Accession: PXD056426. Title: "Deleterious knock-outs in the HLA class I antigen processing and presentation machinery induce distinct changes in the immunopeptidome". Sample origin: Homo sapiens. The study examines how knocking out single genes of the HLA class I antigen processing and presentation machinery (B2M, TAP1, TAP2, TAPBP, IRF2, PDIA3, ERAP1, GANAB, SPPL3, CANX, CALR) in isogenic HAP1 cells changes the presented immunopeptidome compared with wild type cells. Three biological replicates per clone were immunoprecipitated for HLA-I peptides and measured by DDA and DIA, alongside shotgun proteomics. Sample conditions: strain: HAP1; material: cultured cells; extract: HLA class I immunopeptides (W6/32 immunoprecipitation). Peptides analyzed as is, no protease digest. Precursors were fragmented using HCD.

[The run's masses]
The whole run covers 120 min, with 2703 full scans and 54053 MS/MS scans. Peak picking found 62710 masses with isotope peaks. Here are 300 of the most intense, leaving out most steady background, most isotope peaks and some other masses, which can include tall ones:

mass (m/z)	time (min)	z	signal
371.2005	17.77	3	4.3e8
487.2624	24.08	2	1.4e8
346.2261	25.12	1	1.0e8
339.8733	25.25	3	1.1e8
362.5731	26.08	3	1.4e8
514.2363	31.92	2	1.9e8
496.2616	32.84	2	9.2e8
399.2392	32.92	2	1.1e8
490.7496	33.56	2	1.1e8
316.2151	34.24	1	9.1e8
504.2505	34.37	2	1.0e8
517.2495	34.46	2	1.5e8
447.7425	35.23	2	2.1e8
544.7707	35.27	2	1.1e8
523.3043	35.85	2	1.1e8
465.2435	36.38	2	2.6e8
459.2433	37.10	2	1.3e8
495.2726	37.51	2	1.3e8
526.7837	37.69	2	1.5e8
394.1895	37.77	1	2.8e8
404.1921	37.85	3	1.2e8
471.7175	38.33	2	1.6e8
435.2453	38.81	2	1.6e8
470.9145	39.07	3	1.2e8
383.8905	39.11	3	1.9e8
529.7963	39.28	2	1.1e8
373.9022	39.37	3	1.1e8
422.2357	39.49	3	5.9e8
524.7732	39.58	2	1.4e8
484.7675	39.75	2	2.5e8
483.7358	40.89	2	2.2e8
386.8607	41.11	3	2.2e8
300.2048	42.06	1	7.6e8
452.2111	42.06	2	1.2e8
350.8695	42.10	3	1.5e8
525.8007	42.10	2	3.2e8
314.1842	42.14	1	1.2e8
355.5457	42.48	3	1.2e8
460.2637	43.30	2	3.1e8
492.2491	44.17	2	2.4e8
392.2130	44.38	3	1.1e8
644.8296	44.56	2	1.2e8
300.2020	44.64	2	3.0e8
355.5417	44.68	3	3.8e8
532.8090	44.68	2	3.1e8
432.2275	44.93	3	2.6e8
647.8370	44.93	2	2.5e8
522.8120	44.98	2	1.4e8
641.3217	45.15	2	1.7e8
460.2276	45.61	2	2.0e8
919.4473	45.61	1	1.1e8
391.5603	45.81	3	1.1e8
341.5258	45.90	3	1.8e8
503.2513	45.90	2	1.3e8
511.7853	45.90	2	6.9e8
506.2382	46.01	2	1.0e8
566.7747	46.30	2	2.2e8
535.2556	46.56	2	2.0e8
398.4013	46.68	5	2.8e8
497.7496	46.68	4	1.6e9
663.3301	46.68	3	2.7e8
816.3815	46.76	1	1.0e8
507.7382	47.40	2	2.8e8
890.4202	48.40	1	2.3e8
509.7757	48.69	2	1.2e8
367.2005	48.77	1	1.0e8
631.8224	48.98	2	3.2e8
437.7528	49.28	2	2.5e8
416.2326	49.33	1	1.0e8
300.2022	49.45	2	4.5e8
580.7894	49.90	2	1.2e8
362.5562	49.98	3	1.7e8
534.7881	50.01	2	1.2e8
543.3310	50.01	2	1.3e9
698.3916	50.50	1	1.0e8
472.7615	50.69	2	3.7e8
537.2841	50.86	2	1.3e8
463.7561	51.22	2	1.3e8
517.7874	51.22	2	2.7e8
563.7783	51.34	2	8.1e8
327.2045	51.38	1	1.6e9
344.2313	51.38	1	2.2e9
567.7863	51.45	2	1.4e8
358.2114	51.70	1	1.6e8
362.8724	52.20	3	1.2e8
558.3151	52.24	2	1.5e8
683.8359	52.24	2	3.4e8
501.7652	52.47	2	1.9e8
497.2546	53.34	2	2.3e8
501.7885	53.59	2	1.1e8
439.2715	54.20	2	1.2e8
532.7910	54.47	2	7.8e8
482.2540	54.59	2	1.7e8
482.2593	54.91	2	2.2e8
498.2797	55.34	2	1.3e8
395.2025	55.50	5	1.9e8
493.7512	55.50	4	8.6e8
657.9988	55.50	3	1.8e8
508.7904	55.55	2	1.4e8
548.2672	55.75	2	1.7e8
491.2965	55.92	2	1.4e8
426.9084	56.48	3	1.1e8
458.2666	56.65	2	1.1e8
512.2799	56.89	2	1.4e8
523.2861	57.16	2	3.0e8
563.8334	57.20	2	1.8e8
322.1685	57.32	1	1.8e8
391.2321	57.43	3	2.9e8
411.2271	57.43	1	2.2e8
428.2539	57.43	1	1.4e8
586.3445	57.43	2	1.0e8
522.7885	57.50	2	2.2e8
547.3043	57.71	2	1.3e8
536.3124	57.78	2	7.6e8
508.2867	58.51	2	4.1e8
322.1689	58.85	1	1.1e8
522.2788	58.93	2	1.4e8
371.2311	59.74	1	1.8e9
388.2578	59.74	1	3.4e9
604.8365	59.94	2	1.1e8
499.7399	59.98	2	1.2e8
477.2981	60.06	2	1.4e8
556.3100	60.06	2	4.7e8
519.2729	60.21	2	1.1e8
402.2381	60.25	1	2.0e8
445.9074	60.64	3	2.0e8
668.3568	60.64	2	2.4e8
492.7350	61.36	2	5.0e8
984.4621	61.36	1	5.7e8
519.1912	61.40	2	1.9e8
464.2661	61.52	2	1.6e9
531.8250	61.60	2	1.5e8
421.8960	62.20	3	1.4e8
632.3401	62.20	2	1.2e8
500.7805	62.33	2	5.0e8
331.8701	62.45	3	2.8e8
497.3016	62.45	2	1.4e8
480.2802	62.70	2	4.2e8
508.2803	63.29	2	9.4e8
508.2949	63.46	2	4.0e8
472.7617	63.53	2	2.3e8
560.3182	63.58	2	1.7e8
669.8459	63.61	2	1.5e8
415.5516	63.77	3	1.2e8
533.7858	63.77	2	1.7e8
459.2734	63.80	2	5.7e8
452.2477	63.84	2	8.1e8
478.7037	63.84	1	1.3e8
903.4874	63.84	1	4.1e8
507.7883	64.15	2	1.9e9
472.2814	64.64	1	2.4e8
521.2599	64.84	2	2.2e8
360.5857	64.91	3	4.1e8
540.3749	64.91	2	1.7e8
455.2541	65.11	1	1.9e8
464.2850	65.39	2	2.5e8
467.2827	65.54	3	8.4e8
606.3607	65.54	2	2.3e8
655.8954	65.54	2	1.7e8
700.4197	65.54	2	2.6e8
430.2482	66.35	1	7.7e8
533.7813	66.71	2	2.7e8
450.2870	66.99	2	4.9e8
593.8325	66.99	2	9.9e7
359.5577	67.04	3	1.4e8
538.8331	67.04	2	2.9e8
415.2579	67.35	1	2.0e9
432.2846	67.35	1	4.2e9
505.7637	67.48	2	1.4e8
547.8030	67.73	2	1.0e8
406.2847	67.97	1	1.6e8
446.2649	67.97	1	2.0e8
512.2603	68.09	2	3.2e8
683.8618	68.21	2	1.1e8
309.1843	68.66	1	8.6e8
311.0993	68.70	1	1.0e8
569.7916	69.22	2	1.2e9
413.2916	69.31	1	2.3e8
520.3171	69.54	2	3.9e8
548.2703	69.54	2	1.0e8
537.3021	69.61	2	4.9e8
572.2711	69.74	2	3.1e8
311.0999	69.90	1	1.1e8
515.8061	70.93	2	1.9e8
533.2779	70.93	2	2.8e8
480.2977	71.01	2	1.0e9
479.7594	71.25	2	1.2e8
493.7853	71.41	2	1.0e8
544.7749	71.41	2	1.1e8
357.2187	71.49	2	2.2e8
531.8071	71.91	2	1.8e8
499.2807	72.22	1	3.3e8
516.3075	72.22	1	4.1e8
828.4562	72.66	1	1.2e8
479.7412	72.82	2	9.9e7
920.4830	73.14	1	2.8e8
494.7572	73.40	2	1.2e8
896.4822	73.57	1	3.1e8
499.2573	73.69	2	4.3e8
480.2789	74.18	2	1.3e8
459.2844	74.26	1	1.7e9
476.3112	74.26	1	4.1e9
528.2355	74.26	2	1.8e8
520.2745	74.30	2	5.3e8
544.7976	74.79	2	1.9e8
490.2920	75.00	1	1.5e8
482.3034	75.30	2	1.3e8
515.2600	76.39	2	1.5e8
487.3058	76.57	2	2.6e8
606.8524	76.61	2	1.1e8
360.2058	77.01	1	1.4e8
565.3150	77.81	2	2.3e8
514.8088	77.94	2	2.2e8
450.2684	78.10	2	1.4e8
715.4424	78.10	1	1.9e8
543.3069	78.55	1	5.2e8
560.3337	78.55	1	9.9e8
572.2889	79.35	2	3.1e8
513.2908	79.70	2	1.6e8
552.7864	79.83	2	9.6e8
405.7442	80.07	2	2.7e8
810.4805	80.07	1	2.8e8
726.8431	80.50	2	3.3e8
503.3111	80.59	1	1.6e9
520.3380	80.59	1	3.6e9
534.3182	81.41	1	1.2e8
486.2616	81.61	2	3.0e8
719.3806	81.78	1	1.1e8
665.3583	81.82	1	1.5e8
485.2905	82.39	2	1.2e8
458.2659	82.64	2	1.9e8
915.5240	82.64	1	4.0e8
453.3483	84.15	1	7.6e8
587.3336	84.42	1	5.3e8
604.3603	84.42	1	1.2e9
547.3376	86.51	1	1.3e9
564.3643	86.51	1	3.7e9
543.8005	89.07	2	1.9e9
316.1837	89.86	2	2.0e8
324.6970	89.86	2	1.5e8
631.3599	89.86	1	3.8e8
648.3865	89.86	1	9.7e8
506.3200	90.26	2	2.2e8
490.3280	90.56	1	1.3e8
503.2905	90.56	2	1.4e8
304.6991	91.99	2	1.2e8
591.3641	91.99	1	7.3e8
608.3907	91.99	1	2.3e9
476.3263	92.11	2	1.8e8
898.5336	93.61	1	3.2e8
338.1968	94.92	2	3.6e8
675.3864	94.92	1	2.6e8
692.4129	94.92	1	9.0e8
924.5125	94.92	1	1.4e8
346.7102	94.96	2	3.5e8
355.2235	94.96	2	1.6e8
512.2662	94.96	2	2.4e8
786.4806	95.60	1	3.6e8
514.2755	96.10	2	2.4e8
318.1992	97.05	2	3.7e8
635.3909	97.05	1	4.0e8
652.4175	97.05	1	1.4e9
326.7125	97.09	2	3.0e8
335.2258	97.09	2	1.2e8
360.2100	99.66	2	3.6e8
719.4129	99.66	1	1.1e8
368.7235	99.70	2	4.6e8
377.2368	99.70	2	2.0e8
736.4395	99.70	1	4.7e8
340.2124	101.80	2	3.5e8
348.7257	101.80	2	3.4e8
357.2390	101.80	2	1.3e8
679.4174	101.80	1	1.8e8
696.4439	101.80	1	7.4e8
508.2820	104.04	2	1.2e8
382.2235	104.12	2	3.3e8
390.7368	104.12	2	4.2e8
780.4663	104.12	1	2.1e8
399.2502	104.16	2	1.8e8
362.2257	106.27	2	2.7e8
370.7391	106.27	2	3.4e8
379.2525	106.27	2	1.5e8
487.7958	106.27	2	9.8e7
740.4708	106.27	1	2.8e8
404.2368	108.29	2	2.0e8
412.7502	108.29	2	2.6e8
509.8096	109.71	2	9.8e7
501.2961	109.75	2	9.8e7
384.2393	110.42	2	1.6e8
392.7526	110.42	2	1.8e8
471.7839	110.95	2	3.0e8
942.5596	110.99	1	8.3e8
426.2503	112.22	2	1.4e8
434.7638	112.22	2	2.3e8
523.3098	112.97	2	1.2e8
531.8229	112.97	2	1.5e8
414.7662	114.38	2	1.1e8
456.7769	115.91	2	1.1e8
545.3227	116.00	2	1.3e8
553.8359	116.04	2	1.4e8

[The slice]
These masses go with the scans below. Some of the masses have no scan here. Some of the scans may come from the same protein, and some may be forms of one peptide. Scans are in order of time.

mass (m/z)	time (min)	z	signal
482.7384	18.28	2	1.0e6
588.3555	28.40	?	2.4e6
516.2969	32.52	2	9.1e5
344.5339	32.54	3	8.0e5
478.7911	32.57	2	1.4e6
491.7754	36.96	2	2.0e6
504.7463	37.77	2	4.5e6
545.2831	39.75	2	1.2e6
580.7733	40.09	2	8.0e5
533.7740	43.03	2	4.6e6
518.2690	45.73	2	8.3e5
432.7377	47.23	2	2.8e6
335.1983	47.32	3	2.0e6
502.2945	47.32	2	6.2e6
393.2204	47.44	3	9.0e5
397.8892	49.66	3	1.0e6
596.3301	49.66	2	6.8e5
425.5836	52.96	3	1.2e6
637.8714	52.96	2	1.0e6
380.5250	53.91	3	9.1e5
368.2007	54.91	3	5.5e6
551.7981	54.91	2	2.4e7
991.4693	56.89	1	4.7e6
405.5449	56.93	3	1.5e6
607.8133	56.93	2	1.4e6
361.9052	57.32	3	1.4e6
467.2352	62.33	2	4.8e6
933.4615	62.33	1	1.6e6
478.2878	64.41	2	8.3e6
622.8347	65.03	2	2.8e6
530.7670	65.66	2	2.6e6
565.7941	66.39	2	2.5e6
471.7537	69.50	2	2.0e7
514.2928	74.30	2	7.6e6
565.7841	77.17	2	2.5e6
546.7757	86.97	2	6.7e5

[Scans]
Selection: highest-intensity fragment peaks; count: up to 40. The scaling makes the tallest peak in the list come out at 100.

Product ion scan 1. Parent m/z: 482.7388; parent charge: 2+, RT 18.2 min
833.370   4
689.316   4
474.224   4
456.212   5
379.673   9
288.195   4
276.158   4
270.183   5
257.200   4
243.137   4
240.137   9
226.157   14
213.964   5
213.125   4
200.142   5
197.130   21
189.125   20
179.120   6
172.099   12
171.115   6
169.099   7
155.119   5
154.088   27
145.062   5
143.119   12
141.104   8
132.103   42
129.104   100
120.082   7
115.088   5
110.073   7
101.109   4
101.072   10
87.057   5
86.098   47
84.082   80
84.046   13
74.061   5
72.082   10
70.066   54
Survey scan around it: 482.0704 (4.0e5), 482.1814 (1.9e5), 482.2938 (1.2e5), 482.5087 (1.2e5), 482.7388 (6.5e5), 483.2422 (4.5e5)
Possible identities:
- KEESTNSGL [0.99]
Source protein: Transcriptional protein SWT1 (SWT1, Q5T5J6)
Marked peaks:
84.082 immonium K-NH3
86.098 immonium L/I
132.103 y1
189.125 y2
84.046 immonium E-H2O
240.137 b2-H2O
379.673 b7-H2O 2+
171.115 y2-H2O
87.057 immonium N
74.061 immonium T
456.212 b4-H2O
474.224 b4
833.370 b8
101.109 a1
276.158 y3
689.316 b6

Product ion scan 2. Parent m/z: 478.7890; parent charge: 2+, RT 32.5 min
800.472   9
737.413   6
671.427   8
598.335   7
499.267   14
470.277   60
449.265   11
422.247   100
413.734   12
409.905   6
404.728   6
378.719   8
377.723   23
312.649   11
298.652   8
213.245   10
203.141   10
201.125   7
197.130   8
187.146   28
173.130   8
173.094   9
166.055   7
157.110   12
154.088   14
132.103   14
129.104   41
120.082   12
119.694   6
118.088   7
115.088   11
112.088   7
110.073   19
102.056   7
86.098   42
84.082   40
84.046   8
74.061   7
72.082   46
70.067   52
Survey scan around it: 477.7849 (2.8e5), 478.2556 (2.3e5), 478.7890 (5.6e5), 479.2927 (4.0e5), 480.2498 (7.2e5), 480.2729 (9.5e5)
Possible identities:
- REAAAVRAL [0.99]
Source protein: Alpha-N-acetylglucosaminidase (NAGLU, P54802)
Marked peaks:
470.277 p-NH3 2+
72.082 immonium V
86.098 immonium L/I
377.723 b7 2+
132.103 y1
499.267 b5
203.141 y2
800.472 y8
84.046 immonium E-H2O
671.427 y7
102.056 immonium E
598.335 b6
112.088 immonium R-NH3
404.728 b8-NH3 2+
737.413 b7-NH3

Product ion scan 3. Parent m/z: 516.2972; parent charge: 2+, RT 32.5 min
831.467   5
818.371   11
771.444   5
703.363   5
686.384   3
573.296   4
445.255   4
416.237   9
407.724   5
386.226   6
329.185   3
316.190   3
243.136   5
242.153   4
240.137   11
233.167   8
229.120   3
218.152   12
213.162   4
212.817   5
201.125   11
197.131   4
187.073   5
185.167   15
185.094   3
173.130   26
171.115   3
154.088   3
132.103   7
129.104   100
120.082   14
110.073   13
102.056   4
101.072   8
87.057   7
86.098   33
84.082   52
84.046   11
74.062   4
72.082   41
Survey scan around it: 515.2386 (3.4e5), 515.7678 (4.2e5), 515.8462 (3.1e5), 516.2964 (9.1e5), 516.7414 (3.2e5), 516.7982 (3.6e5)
Possible identities:
- SLKEDIQKA [0.99]
Source protein: UDP-N-acetylglucosamine transferase subunit ALG13 (ALG13, Q9NP73)
Marked peaks:
84.082 immonium K-NH3
86.098 immonium L/I
173.130 a2
218.152 y2
84.046 immonium E-H2O
201.125 b2
416.237 y7 2+
101.072 immonium Q
407.724 b7 2+
831.467 y7
703.363 y6
102.056 immonium E
573.296 b5
686.384 b6
329.185 y3-NH3

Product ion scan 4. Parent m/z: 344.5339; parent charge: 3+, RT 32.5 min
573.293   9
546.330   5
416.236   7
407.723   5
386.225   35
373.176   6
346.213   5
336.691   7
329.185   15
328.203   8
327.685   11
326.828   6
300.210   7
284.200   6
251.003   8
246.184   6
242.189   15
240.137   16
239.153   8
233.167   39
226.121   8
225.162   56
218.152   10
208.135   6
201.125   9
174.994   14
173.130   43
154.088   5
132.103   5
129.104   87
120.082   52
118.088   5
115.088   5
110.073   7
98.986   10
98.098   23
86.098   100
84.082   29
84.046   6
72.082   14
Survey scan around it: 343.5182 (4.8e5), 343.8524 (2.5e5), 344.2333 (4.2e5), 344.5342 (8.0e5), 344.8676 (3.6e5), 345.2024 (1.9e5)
Same neutral mass as scan 3, at another charge and at about the same time. The peaks in common include that scan's b2, b5, b7 2+, y2 and y7 2+.
Possible identities:
- SLKEDIQKA [0.99]
Source protein: UDP-N-acetylglucosamine transferase subunit ALG13 (ALG13, Q9NP73)
Marked peaks:
86.098 immonium L/I
173.130 a2
84.082 immonium K-NH3
329.185 y3-NH3
218.152 y2
201.125 b2
573.293 b5
328.203 y3-H2O
416.236 y7 2+
373.176 internal-KED
84.046 immonium E-H2O
346.213 y3
407.723 b7 2+

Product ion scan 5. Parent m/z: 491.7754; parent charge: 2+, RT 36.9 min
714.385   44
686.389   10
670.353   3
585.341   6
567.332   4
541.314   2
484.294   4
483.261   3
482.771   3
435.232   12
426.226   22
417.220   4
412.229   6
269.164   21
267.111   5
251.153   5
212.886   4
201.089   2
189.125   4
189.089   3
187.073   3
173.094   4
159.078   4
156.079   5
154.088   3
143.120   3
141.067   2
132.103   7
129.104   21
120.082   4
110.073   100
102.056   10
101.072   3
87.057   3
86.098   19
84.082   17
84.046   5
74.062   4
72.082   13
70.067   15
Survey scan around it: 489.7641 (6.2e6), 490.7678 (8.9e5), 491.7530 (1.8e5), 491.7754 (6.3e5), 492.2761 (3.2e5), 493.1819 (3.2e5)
Possible identities:
- REVVTEHL [0.99]
Source protein: Cullin-3 (CUL3, Q13618)
Marked peaks:
110.073 immonium H
714.385 b6
426.226 b7 2+
269.164 y2
86.098 immonium L/I
72.082 immonium V
686.389 a6
102.056 immonium E
132.103 y1
585.341 b5
251.153 y2-H2O
84.046 immonium E-H2O
267.111 internal-EH
74.062 immonium T
484.294 b4
417.220 b7-H2O 2+
567.332 b5-H2O
482.771 p-H2O 2+
483.261 p-NH3 2+

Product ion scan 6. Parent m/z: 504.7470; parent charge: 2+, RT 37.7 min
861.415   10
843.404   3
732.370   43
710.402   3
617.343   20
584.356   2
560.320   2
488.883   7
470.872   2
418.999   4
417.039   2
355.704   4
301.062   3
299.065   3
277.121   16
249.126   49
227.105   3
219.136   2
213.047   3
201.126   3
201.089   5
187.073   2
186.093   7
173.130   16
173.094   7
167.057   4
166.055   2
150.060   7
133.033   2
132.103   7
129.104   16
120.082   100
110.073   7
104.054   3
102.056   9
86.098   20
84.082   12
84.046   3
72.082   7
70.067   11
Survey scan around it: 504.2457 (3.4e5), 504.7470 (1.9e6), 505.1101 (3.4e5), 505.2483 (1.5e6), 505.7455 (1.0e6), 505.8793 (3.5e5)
Possible identities:
- FEDGGRQSL [0.99]
Source protein: Optineurin (OPTN, Q96CV9)
Marked peaks:
120.082 immonium F
249.126 a2
732.370 y7
86.098 immonium L/I
617.343 y6
277.121 b2
861.415 y8
102.056 immonium E
132.103 y1
201.126 y2-H2O
843.404 y8-H2O
84.046 immonium E-H2O
219.136 y2
560.320 y5

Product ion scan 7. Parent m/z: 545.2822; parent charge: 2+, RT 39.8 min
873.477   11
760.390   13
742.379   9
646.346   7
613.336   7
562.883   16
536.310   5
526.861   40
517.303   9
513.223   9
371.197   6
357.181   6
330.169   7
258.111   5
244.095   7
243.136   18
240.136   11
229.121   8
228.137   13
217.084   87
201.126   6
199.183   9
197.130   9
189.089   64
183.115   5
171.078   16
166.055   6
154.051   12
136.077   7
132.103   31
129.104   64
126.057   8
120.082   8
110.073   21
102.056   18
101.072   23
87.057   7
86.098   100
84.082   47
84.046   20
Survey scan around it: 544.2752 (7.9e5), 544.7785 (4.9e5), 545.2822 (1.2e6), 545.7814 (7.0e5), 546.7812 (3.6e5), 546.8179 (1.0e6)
Possible identities:
- SELNEKQEL [0.99]
Source protein: Optineurin (OPTN, Q96CV9)
Marked peaks:
86.098 immonium L/I
217.084 b2
189.089 a2
84.082 immonium K-NH3
132.103 y1
101.072 immonium Q
84.046 immonium E-H2O
243.136 y2-H2O
102.056 immonium E
228.137 internal-LN
760.390 y6
873.477 y7
742.379 y6-H2O
517.303 y4
330.169 b3
244.095 internal-NE
87.057 immonium N
646.346 y5
357.181 internal-ELN
371.197 y3-H2O
258.111 internal-QE

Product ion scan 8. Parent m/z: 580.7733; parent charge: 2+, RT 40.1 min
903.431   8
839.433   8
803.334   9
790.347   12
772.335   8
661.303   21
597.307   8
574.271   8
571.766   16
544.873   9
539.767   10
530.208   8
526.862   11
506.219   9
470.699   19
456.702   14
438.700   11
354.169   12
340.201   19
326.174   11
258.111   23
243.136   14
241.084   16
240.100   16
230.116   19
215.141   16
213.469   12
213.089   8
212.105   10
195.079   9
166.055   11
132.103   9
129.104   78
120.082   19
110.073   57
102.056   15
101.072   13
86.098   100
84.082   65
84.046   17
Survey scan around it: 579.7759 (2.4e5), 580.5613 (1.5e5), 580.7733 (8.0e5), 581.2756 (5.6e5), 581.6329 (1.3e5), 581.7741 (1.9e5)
Possible identities:
- QEIESSM[Oxidation]HAL [0.99]
Source protein: Intron Large complex component GCFC2 (GCFC2, P16383)
Marked peaks:
86.098 immonium L/I
110.073 immonium H
258.111 b2
661.303 y6
470.699 b8-H2O 2+
340.201 y3
230.116 a2
84.046 immonium E-H2O
241.084 b2-NH3
240.100 b2-H2O
215.141 internal-EI-CO
571.766 p-H2O 2+
102.056 immonium E
243.136 internal-EI
101.072 a1
790.347 y7
354.169 b3-NH3
506.219 b9-H2O 2+
803.334 b7-H2O
132.103 y1
903.431 y8
597.307 y6-CH4SO
772.335 y7-H2O
574.271 y5
839.433 y8-CH4SO

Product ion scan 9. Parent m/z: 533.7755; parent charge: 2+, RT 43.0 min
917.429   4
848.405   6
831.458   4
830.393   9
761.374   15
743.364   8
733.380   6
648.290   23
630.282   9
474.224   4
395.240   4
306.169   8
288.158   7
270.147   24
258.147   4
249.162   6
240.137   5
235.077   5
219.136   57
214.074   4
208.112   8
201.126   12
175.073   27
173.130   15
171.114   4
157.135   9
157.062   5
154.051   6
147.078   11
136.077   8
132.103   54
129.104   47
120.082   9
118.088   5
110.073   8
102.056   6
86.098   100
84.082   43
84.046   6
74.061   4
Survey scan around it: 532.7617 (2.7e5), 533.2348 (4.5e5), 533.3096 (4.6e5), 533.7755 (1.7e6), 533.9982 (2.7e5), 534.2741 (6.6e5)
Possible identities:
- KEESSSISSL [0.99]
Source protein: TATA element modulatory factor (TMF1, P82094)
Marked peaks:
86.098 immonium L/I
219.136 y2
132.103 y1
84.082 immonium K-NH3
175.073 internal-SS
648.290 b6
761.374 b7
201.126 y2-H2O
147.078 internal-SS-CO
830.393 b8-H2O
630.282 b6-H2O
306.169 y3
743.364 b7-H2O
288.158 y3-H2O
102.056 immonium E
733.380 a7
84.046 immonium E-H2O
848.405 b8
157.062 internal-SS-H2O
240.137 b2-H2O
258.147 b2
917.429 b9-H2O
474.224 b4

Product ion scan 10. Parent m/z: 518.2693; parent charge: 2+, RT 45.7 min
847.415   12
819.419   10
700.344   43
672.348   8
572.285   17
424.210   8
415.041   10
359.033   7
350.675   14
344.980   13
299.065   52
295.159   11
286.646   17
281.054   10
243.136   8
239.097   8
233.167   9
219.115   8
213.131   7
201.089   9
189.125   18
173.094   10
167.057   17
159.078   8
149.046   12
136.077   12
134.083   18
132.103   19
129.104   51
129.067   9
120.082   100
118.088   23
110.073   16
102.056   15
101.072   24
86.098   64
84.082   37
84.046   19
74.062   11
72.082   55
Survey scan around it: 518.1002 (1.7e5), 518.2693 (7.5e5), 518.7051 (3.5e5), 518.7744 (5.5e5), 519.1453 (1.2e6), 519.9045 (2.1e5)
Possible identities:
- RETGQQFAV [0.98]
Source protein: Peripheral plasma membrane protein CASK (CASK, O14936)
Marked peaks:
120.082 immonium F
72.082 immonium V
700.344 b6
101.072 immonium Q
118.088 y1
84.046 immonium E-H2O
189.125 y2
286.646 b5 2+
572.285 b5
102.056 immonium E
350.675 b6 2+
847.415 b7
74.062 immonium T
819.419 a7
424.210 b7 2+
672.348 a6

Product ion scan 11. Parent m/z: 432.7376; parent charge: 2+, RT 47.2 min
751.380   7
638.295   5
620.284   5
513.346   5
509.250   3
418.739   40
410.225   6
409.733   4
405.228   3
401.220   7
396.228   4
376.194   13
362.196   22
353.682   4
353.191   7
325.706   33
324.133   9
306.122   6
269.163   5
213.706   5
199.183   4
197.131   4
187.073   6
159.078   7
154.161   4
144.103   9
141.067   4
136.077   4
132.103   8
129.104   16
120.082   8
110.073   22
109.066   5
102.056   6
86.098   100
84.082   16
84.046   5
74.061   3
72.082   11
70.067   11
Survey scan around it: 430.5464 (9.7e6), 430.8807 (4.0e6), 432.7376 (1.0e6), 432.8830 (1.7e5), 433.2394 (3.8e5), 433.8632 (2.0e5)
Possible identities: no reliable match

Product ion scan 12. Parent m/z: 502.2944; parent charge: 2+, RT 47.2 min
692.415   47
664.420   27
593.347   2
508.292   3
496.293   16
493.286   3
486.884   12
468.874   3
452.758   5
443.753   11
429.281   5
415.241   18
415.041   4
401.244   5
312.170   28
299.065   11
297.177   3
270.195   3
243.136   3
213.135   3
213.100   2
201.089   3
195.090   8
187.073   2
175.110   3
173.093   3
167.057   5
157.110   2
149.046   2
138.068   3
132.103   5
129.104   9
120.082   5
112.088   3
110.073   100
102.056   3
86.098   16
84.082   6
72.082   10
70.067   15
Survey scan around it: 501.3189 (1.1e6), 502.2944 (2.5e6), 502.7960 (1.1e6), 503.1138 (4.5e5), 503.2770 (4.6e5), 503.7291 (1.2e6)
Possible identities:
- RLPEPVHGV [0.99]
Source protein: WD repeat-containing protein 90 (WDR90, Q96KV7)
Marked peaks:
110.073 immonium H
692.415 b6
312.170 y3
664.420 a6
415.241 b7 2+
86.098 immonium L/I
496.293 b4
70.067 immonium P
443.753 b8 2+
72.082 immonium V
195.090 internal-HG
175.110 y2
508.292 y5
102.056 immonium E
297.177 b5 2+
270.195 b2
112.088 immonium R-NH3
493.286 p-H2O 2+
593.347 b5

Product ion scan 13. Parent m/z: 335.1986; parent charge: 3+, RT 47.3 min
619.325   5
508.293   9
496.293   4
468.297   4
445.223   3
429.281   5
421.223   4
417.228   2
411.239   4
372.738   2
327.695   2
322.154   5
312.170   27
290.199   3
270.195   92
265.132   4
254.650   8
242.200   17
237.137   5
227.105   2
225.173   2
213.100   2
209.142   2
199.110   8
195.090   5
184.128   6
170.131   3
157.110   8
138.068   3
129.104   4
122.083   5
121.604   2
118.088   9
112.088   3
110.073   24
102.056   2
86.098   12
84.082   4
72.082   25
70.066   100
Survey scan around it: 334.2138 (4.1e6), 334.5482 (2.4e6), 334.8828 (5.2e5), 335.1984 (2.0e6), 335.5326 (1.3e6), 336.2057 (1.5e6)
The same neutral mass as scan 12, in a different charge state and at about the same time. Recurring here: that scan's b2, b4, y3 and y5.
Possible identities:
- RLPEPVHGV [0.99]
Source protein: WD repeat-containing protein 90 (WDR90, Q96KV7)
Marked peaks:
70.066 immonium P
270.195 b2
312.170 y3
72.082 immonium V
110.073 immonium H
242.200 a2
86.098 immonium L/I
508.293 y5
118.088 y1
254.650 y5 2+
199.110 internal-PE-CO
184.128 b3 2+
237.137 internal-VH
619.325 y6-H2O
195.090 internal-HG
496.293 b4
468.297 a4
411.239 y4
112.088 immonium R-NH3
102.056 immonium E
227.105 internal-PE
209.142 internal-VH-CO

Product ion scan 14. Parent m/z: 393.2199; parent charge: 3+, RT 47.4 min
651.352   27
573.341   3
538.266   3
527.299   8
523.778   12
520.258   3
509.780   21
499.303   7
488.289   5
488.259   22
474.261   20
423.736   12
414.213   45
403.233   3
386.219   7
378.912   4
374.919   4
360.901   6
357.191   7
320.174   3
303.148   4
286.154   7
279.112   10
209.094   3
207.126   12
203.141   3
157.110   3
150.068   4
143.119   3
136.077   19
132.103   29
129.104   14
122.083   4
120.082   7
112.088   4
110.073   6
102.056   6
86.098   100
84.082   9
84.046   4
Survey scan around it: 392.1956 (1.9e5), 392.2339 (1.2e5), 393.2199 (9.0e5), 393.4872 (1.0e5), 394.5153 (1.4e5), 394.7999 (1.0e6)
Possible identities:
- REAGLYREAL [0.99]
Source protein: N-alpha-acetyltransferase 15, NatA auxiliary subunit (NAA15, Q9BXJ9)
Marked peaks:
86.098 immonium L/I
414.213 b4
132.103 y1
651.352 y5
488.259 b8 2+
136.077 immonium Y
423.736 b7 2+
523.778 b9 2+
527.299 b5
286.154 b2
499.303 a5
357.191 b3
386.219 a4
102.056 immonium E
488.289 y4
84.046 immonium E-H2O
112.088 immonium R-NH3
203.141 y2
520.258 internal-YREA
320.174 internal-YR

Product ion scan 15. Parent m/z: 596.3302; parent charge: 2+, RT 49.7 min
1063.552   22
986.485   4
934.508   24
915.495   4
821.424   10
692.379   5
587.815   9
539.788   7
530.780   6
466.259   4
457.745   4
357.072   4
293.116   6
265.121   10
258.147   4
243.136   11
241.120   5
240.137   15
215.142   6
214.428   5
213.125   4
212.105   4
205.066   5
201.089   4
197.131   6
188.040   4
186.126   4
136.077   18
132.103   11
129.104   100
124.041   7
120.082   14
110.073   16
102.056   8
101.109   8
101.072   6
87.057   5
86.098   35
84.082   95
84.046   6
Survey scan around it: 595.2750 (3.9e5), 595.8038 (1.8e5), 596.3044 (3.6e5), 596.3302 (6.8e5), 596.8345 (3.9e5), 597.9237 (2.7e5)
Possible identities:
- KEIERFQEI [0.99]
Source protein: Kinesin-like protein KIF18A (KIF18A, Q8NI77)
Marked peaks:
84.082 immonium K-NH3
86.098 immonium L/I
934.508 y7
1063.552 y8
240.137 b2-H2O
120.082 immonium F
243.136 y2-H2O
132.103 y1
821.424 y6
587.815 p-NH3 2+
102.056 immonium E
101.109 a1
84.046 immonium E-H2O
101.072 immonium Q
530.780 b8 2+
692.379 y5
241.120 b2-NH3
466.259 b7 2+
457.745 b7-NH3 2+
258.147 b2

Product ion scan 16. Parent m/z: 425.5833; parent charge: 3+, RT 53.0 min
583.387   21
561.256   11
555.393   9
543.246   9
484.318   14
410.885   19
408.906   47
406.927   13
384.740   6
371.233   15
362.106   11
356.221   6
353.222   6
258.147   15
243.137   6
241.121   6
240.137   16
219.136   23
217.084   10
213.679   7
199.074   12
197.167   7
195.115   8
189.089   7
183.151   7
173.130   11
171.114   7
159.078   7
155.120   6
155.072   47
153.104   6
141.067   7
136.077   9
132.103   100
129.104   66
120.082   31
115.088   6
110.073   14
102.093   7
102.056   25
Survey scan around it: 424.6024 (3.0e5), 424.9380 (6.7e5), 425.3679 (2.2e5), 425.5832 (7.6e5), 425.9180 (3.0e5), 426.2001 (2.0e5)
Possible identities:
- KELLVKESESL [0.99]
Source protein: Centromere protein F (CENPF, P49454)
Marked peaks:
132.103 y1
102.056 immonium E
219.136 y2
583.387 b5
240.137 b2-H2O
371.233 b3
258.147 b2
484.318 b4
555.393 a5
353.222 b3-H2O
356.221 internal-ELL
241.121 b2-NH3

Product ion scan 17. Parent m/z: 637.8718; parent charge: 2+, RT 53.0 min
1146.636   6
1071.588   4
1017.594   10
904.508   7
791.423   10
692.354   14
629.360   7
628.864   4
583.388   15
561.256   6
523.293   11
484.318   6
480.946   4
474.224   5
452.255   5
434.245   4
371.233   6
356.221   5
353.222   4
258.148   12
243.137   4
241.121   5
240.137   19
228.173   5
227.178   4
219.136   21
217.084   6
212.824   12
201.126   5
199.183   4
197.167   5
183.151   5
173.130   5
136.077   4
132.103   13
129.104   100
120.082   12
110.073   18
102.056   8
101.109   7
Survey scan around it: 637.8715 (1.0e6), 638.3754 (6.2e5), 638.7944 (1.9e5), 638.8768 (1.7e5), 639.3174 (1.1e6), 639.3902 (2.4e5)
Same neutral mass as scan 16, in a different charge state and at about the same time. Recurring here: scan 16's b2, b3, b4, b5, y1 and y2.
Possible identities:
- KELLVKESESL [0.99]
Source protein: Centromere protein F (CENPF, P49454)
Marked peaks:
219.136 y2
240.137 b2-H2O
583.388 b5
692.354 y6
132.103 y1
258.148 b2
791.423 y7
1017.594 y9
102.056 immonium E
904.508 y8
101.109 a1
629.360 p-NH3 2+
1146.636 y10
217.084 internal-ES
484.318 b4
371.233 b3
241.121 b2-NH3
474.224 internal-KESE
201.126 y2-H2O
228.173 internal-VK
356.221 internal-ELL
353.222 b3-H2O
628.864 p-H2O 2+
243.137 internal-EL
227.178 internal-LL
199.183 internal-LL-CO

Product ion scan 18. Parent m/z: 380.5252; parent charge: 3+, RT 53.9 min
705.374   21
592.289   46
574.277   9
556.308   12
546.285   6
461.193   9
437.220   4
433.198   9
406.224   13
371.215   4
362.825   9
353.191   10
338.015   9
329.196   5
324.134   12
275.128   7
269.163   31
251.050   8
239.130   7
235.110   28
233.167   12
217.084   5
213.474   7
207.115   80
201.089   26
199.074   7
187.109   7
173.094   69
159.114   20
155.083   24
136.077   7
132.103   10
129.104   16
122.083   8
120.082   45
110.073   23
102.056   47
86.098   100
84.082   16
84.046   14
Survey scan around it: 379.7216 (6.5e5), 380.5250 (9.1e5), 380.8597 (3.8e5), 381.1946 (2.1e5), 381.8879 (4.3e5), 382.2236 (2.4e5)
Possible identities:
- AESFIGEHHL [0.99]
Source protein: Intron Large complex component GCFC2 (GCFC2, P16383)
Marked peaks:
86.098 immonium L/I
207.115 internal-SF-CO
173.094 a2
102.056 immonium E
592.289 y5
120.082 immonium F
269.163 y2
235.110 internal-SF
201.089 b2
110.073 immonium H
705.374 y6
84.046 immonium E-H2O
406.224 y3
324.134 internal-GEH
353.191 y6 2+
132.103 y1
461.193 internal-GEHH
574.277 y5-H2O
275.128 internal-HH
199.074 internal-ES-H2O
217.084 internal-ES
437.220 internal-IGEH

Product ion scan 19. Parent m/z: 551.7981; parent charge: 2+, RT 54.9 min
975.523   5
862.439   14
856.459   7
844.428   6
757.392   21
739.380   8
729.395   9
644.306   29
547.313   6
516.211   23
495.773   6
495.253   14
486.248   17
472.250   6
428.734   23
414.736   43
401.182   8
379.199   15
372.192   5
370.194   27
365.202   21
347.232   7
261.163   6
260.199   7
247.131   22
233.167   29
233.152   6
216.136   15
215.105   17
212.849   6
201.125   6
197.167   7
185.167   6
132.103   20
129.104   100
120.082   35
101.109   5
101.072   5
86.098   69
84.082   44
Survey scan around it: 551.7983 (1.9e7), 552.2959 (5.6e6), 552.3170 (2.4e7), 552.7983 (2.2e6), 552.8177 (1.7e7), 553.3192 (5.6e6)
Possible identities:
- REDDKIVDL [0.99]
Source protein: General transcription and DNA repair factor IIH helicase/translocase subunit XPB (ERCC3, P19447)
Marked peaks:
86.098 immonium L/I
84.082 immonium K-NH3
644.306 b5
370.194 b6-H2O 2+
516.211 b4
428.734 b7 2+
247.131 y2
757.392 b6
132.103 y1
486.248 b8 2+
379.199 b6 2+
729.395 a6
401.182 b3
739.380 b6-H2O
856.459 b7
472.250 internal-DDKI
101.109 immonium K

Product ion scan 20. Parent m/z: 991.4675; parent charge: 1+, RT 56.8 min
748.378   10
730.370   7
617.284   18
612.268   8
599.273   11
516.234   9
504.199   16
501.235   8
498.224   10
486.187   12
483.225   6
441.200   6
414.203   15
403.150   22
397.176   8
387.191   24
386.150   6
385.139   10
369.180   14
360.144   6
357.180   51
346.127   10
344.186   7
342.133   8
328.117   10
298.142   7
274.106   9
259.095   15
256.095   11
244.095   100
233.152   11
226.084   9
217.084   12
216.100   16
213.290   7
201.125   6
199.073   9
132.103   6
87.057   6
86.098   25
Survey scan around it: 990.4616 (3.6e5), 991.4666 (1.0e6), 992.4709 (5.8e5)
Possible identities:
- NEIGSEETL [0.99]
Source protein: Alanyl-tRNA editing protein Aarsd1 (AARSD1, Q9BTE6)
Marked peaks:
244.095 b2
357.180 b3
86.098 immonium L/I
387.191 internal-EIGS
403.150 internal-GSEE
617.284 y6-H2O
216.100 a2
414.203 b4
259.095 internal-EE
217.084 internal-SE
233.152 y2
256.095 internal-GSE-H2O
748.378 y7
328.117 internal-SEE-H2O
346.127 internal-SEE
199.073 internal-SE-H2O
274.106 internal-GSE
397.176 b4-NH3
612.268 b6-H2O
342.133 internal-EET-H2O
501.235 b5
344.186 y3-H2O
730.370 y7-H2O
483.225 b5-H2O
87.057 a1
360.144 internal-EET
132.103 y1

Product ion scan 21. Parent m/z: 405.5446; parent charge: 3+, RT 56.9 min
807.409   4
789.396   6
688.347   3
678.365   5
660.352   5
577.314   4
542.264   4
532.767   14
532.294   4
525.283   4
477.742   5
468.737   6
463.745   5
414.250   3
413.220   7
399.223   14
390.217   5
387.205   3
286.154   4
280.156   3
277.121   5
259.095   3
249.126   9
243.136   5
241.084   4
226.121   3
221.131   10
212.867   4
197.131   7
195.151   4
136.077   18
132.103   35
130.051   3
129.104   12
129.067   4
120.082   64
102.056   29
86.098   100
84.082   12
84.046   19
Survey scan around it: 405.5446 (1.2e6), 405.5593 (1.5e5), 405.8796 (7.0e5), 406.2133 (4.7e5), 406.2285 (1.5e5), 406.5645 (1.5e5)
Possible identities:
- REKYTFEEI [0.99]
Source protein: Cullin-3 (CUL3, Q13618)
Marked peaks:
86.098 immonium L/I
120.082 immonium F
132.103 y1
102.056 immonium E
84.046 immonium E-H2O
136.077 immonium Y
84.082 immonium K-NH3
221.131 internal-TF-CO
249.126 internal-TF
413.220 b6 2+
468.737 b7-H2O 2+
678.365 b5
243.136 y2-H2O
277.121 internal-FE
477.742 b7 2+
660.352 b5-H2O
286.154 b2
542.264 b8 2+
241.084 internal-EE-H2O
577.314 b4
414.250 b3
259.095 internal-EE
280.156 b4-H2O 2+

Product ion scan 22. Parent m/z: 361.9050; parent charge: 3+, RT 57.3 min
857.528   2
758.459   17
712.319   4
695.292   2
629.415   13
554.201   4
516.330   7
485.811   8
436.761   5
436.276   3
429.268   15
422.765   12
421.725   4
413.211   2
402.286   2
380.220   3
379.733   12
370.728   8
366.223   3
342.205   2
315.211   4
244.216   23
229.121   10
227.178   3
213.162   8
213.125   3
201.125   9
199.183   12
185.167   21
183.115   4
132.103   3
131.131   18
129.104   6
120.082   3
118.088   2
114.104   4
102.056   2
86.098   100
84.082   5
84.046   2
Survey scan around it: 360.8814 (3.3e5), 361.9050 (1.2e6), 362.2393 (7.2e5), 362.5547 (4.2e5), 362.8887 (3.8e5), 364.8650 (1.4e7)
Possible identities:
- ILVEINKRV [0.99]
Source protein: Plexin-B2 (PLXNB2, O15031)
Marked peaks:
86.098 immonium L/I
185.167 internal-LV-CO
758.459 y6
429.268 y7 2+
629.415 y5
379.733 y6 2+
199.183 a2
229.121 internal-VE
201.125 internal-VE-CO
370.728 y6-H2O 2+
485.811 y8 2+
213.162 internal-LV
516.330 y4
84.082 immonium K-NH3
315.211 y5 2+
227.178 b2
102.056 immonium E
342.205 internal-LVE
118.088 y1
84.046 immonium E-H2O
857.528 y7
402.286 y3

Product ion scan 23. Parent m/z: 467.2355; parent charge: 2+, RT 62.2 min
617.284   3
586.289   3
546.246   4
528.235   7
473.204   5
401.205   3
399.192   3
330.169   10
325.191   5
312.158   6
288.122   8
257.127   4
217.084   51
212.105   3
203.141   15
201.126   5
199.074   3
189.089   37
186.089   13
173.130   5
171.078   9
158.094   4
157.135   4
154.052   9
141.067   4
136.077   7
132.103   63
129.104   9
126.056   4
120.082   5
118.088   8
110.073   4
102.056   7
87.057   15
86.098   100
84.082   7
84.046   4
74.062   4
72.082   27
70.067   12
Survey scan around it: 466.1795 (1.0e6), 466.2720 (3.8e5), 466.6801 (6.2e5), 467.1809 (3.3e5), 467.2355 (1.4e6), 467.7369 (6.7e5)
Possible identities:
- SELSEANAL [0.99]
Source protein: Telomere-associated protein RIF1 (RIF1, Q5UIP0)
Marked peaks:
86.098 immonium L/I
132.103 y1
217.084 b2
189.089 a2
87.057 immonium N
203.141 y2
186.089 internal-AN
330.169 b3
288.122 internal-SEA
102.056 immonium E
528.235 b5-H2O
312.158 b3-H2O
201.126 internal-LS
173.130 internal-LS-CO
158.094 internal-AN-CO
546.246 b5
257.127 internal-ANA
84.046 immonium E-H2O
199.074 b2-H2O
401.205 internal-LSEA
586.289 y6-H2O
399.192 b4-H2O
617.284 b6

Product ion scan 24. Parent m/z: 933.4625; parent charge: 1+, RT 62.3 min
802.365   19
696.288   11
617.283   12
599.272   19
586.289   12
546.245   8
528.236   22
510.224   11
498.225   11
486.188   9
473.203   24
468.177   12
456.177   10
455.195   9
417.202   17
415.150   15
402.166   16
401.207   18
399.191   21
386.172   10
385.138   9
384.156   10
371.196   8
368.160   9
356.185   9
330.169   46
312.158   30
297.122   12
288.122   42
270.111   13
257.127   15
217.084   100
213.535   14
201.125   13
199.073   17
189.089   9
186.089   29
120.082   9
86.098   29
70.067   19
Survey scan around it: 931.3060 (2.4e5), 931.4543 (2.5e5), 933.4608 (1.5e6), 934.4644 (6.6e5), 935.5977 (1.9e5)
Same neutral mass as scan 23, at another charge and at about the same time. Recurring here: that scan's b2, b3, b5 and b6.
Possible identities:
- SELSEANAL [0.98]
Source protein: Telomere-associated protein RIF1 (RIF1, Q5UIP0)
Marked peaks:
217.084 b2
330.169 b3
288.122 internal-SEA
186.089 internal-AN
86.098 immonium L/I
528.236 b5-H2O
399.191 b4-H2O
599.272 b6-H2O
802.365 b8
401.207 internal-LSEA
417.202 b4
402.166 internal-SEAN
257.127 internal-ANA
201.125 internal-LS
270.111 internal-SEA-H2O
617.283 b6
586.289 y6-H2O
386.172 internal-EANA
189.089 a2
371.196 y4-NH3
546.245 b5

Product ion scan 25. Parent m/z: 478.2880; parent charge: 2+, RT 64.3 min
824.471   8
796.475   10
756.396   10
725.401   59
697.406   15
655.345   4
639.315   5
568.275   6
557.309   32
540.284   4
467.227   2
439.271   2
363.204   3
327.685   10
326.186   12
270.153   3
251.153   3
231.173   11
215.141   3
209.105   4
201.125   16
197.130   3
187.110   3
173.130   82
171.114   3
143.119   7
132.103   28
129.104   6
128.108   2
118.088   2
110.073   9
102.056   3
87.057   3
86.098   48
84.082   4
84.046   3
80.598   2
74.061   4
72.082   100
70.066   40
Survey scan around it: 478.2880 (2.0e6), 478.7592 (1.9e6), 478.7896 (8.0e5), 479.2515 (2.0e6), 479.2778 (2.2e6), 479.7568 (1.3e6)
Possible identities:
- RELTGPAVL [0.99]
Source protein: DNA polymerase delta catalytic subunit (POLD1, P28340)
Marked peaks:
72.082 immonium V
725.401 b7
86.098 immonium L/I
70.066 immonium P
557.309 b5
132.103 y1
697.406 a7
231.173 y2
327.685 b6 2+
796.475 a8
824.471 b8
143.119 internal-AV-CO
540.284 b5-NH3
74.061 immonium T
84.046 immonium E-H2O
171.114 internal-AV
197.130 internal-LT-H2O
270.153 b5-H2O 2+
215.141 internal-LT
363.204 b7 2+
102.056 immonium E

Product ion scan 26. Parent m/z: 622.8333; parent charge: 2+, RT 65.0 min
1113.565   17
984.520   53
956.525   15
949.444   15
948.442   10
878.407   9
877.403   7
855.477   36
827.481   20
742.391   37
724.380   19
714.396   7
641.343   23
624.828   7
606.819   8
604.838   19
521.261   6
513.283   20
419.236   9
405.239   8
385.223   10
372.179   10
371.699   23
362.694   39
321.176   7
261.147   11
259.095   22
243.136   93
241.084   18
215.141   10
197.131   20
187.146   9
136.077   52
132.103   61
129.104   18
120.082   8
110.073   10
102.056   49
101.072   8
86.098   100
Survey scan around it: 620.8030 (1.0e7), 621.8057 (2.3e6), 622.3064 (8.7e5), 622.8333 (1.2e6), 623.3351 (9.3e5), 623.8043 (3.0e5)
Possible identities:
- REVQQTLEEL [0.99]
Source protein: S1 RNA-binding domain-containing protein 1 (SRBD1, Q8N5C6)
Marked peaks:
86.098 immonium L/I
243.136 y2-H2O
132.103 y1
984.520 b8
102.056 immonium E
362.694 b6-H2O 2+
742.391 b6
855.477 b7
641.343 b5
371.699 b6 2+
259.095 internal-EE
197.131 internal-TL-H2O
827.481 a7
513.283 b4
724.380 b6-H2O
241.084 internal-EE-H2O
1113.565 b9
956.525 a8
261.147 y2
372.179 y3-H2O
215.141 internal-TL
385.223 b3
187.146 internal-TL-CO
419.236 b7-H2O 2+
101.072 immonium Q
321.176 b5 2+
714.396 a6

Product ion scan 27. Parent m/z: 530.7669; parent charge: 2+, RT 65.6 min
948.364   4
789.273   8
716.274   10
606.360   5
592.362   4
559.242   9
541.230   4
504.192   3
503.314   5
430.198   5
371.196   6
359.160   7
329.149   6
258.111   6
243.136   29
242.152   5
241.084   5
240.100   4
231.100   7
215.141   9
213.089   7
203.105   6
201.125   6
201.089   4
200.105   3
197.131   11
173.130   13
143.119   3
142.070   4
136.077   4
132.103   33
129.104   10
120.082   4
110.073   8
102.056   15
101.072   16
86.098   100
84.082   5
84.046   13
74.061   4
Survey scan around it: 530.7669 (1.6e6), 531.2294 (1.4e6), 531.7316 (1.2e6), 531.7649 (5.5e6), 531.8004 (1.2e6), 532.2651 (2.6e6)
Possible identities:
- TEQAEIQEL [0.99]
Source protein: Centromere protein F (CENPF, P49454)
Marked peaks:
86.098 immonium L/I
132.103 y1
243.136 y2-H2O
101.072 immonium Q
102.056 immonium E
84.046 immonium E-H2O
559.242 b5
359.160 b3
213.089 b2-H2O
231.100 b2
371.196 y3-H2O
203.105 a2
258.111 internal-EQ
329.149 internal-EQA
242.152 internal-IQ
430.198 b4
201.089 internal-AE
74.061 a1
541.230 b5-H2O
240.100 internal-EQ-H2O
200.105 internal-QA

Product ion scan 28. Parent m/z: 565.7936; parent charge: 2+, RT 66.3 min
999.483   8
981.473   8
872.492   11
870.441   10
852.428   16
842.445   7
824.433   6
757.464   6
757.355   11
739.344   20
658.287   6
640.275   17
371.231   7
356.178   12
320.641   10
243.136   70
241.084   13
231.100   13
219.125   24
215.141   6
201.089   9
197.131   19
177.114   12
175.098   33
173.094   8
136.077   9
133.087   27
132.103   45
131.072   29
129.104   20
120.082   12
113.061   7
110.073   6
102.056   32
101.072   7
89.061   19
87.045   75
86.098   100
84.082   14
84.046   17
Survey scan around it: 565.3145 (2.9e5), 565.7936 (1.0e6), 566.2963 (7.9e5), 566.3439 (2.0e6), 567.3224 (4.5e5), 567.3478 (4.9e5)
Possible identities:
- EEDQRVIEL [0.99]
Source protein: Transcriptional activator Myb (MYB, P10242) (or a close relative)
Marked peaks:
86.098 immonium L/I
243.136 y2-H2O
132.103 y1
102.056 a1
739.344 b6-H2O
84.046 immonium E-H2O
640.275 b5-H2O
852.428 b7-H2O
241.084 b2-H2O
231.100 a2
757.355 b6
872.492 y7
320.641 b5-H2O 2+
870.441 b7
981.473 b8-H2O
999.483 b8
842.445 a7
101.072 immonium Q
658.287 b5
757.464 y6

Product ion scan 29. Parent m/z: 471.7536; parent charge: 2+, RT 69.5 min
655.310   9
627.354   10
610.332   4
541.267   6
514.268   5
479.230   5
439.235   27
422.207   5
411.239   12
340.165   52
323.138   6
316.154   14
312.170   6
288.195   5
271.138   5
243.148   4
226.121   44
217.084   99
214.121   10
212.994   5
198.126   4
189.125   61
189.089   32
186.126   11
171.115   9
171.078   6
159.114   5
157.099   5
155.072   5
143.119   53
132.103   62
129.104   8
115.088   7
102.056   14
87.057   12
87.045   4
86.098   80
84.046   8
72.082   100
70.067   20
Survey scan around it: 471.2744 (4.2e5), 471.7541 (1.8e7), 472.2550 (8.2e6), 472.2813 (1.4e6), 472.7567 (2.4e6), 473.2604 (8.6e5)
Possible identities:
- SEVPQNVGL [0.99]
Source protein: Ectopic P granules protein 5 homolog (EPG5, Q9HCE0)
Marked peaks:
72.082 immonium V
217.084 b2
86.098 immonium L/I
132.103 y1
189.125 y2
340.165 internal-PQN
226.121 internal-PQ
189.089 a2
439.235 internal-VPQN
70.067 immonium P
102.056 immonium E
316.154 b3
87.057 immonium N
186.126 internal-NV-CO
214.121 internal-NV
627.354 y6
171.115 y2-H2O
655.310 b6
129.104 internal-VG-CO
84.046 immonium E-H2O
541.267 b5
157.099 internal-VG
271.138 internal-NVG
288.195 y3
610.332 y6-NH3
198.126 internal-PQ-CO

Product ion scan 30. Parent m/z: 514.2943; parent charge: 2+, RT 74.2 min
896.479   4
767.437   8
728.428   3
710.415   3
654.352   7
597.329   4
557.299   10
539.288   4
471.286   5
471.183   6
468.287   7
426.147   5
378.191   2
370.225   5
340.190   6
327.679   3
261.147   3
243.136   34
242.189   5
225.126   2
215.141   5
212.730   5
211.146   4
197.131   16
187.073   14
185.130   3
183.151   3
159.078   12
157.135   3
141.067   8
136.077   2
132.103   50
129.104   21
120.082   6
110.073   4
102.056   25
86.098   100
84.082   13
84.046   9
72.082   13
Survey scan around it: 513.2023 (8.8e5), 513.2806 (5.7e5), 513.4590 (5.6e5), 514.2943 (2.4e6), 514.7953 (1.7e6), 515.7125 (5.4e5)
Possible identities:
- GEIKEPLEI [0.99]
Source protein: Intermembrane lipid transfer protein VPS13C (VPS13C, Q709C8)
Marked peaks:
86.098 immonium L/I
132.103 y1
243.136 y2-H2O
102.056 immonium E
187.073 b2
84.082 immonium K-NH3
159.078 a2
557.299 b5
84.046 immonium E-H2O
767.437 b7
654.352 b6
468.287 internal-IKEP
340.190 internal-EPL
242.189 internal-IK
471.286 y4
539.288 b5-H2O
211.146 internal-PL
896.479 b8
710.415 y6-H2O
261.147 y2
327.679 b6 2+
728.428 y6
183.151 internal-PL-CO

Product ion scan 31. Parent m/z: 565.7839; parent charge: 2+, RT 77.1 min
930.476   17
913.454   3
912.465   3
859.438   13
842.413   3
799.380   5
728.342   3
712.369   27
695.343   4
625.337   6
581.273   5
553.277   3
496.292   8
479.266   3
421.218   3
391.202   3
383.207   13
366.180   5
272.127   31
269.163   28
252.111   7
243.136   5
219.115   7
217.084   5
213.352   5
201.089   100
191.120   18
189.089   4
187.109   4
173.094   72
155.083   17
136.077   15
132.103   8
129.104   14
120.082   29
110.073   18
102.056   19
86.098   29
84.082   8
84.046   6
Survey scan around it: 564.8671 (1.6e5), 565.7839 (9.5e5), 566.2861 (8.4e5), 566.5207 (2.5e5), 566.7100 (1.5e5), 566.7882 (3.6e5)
Possible identities:
- AEAFSELNHL [0.99]
Source protein: Protein ELYS (AHCTF1, Q8WYP5)
Marked peaks:
201.089 b2
173.094 a2
272.127 b3
86.098 immonium L/I
120.082 immonium F
269.163 y2
712.369 y6
102.056 immonium E
191.120 internal-AF-CO
110.073 immonium H
930.476 y8
859.438 y7
383.207 y3
132.103 y1
496.292 y4
252.111 internal-NH
219.115 internal-AF
625.337 y5
84.046 immonium E-H2O
366.180 y3-NH3
217.084 internal-SE
243.136 internal-EL
695.343 y6-NH3
189.089 internal-SE-CO
842.413 y7-NH3
913.454 y8-NH3
479.266 y4-NH3
421.218 y7-H2O 2+
912.465 y8-H2O

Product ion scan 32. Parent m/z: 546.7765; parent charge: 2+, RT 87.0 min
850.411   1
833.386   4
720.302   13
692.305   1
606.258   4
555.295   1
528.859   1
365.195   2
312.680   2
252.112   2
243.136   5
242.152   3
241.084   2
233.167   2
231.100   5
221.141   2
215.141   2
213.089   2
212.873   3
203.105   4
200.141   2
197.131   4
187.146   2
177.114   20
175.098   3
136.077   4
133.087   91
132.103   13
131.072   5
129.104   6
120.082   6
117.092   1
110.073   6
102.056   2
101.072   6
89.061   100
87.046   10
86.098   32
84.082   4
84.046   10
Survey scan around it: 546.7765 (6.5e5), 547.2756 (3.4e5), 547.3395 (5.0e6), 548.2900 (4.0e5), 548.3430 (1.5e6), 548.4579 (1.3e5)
Possible identities:
- [Gln->pyro-Glu]-QEDIHNLQL [0.99]
Source protein: Centromere protein F (CENPF, P49454)
Marked peaks:
86.098 immonium L/I
132.103 y1
720.302 b6
84.046 a1
110.073 immonium H
101.072 immonium Q
243.136 y2-NH3
833.386 b7
606.258 b5
242.152 y2-H2O
241.084 b2
213.089 a2
102.056 immonium E
312.680 y5 2+
365.195 internal-IHN
692.305 a6

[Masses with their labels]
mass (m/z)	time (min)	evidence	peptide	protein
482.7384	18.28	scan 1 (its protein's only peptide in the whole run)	KEESTNSGL	SWT1 (rests on one peptide)
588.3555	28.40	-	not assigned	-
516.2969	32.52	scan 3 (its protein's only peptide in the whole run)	SLKEDIQKA	ALG13 (rests on one peptide)
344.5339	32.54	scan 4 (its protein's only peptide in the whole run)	SLKEDIQKA	ALG13 (rests on one peptide)
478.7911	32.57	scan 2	REAAAVRAL	NAGLU
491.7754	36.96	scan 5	REVVTEHL	CUL3
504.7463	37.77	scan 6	FEDGGRQSL	OPTN
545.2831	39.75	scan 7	SELNEKQEL	OPTN
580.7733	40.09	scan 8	QEIESSM[Oxidation]HAL	GCFC2
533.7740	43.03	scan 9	KEESSSISSL	TMF1
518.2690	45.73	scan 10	RETGQQFAV	CASK
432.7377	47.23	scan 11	not assigned	-
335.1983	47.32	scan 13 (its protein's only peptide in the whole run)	RLPEPVHGV	WDR90 (rests on one peptide)
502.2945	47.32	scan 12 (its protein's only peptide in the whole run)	RLPEPVHGV	WDR90 (rests on one peptide)
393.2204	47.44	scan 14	REAGLYREAL	NAA15
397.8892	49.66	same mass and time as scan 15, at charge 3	KEIERFQEI	KIF18A
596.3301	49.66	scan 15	KEIERFQEI	KIF18A
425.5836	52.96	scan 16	KELLVKESESL	CENPF
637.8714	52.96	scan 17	KELLVKESESL	CENPF
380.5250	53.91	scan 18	AESFIGEHHL	GCFC2
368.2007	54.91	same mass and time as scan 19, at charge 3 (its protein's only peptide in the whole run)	REDDKIVDL	ERCC3 (rests on one peptide)
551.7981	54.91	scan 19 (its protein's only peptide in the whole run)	REDDKIVDL	ERCC3 (rests on one peptide)
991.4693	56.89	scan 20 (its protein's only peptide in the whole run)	NEIGSEETL	AARSD1 (rests on one peptide)
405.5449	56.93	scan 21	REKYTFEEI	CUL3
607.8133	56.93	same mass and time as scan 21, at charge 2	REKYTFEEI	CUL3
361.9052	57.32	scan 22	ILVEINKRV	PLXNB2
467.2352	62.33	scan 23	SELSEANAL	RIF1
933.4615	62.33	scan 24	SELSEANAL	RIF1
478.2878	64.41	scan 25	RELTGPAVL	POLD1
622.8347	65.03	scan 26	REVQQTLEEL	SRBD1
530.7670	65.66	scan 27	TEQAEIQEL	CENPF
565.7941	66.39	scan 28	EEDQRVIEL	MYB (or a close relative)
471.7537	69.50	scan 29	SEVPQNVGL	EPG5
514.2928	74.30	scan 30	GEIKEPLEI	VPS13C
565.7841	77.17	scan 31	AEAFSELNHL	AHCTF1
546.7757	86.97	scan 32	[Gln->pyro-Glu]-QEDIHNLQL	CENPF

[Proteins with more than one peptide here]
- Scans 5 and 21: 2 peptides of Cullin-3 (CUL3, Q13618). These scans cover residues 78-85 and 608-616 of its 768 residues.
- Scans 6 and 7: 2 peptides of Optineurin (OPTN, Q96CV9). These scans cover residues 346-354 and 506-514 of its 577 residues.
- Scans 8 and 18: 2 peptides of Intron Large complex component GCFC2 (GCFC2, P16383). These scans cover residues 345-354 and 762-771 of its 781 residues.
- Scans 16, 17, 27 and 32: 3 peptides of Centromere protein F (CENPF, P49454). These scans cover residues 922-930, 1766-1774 and 2065-2075 of its 3114 residues.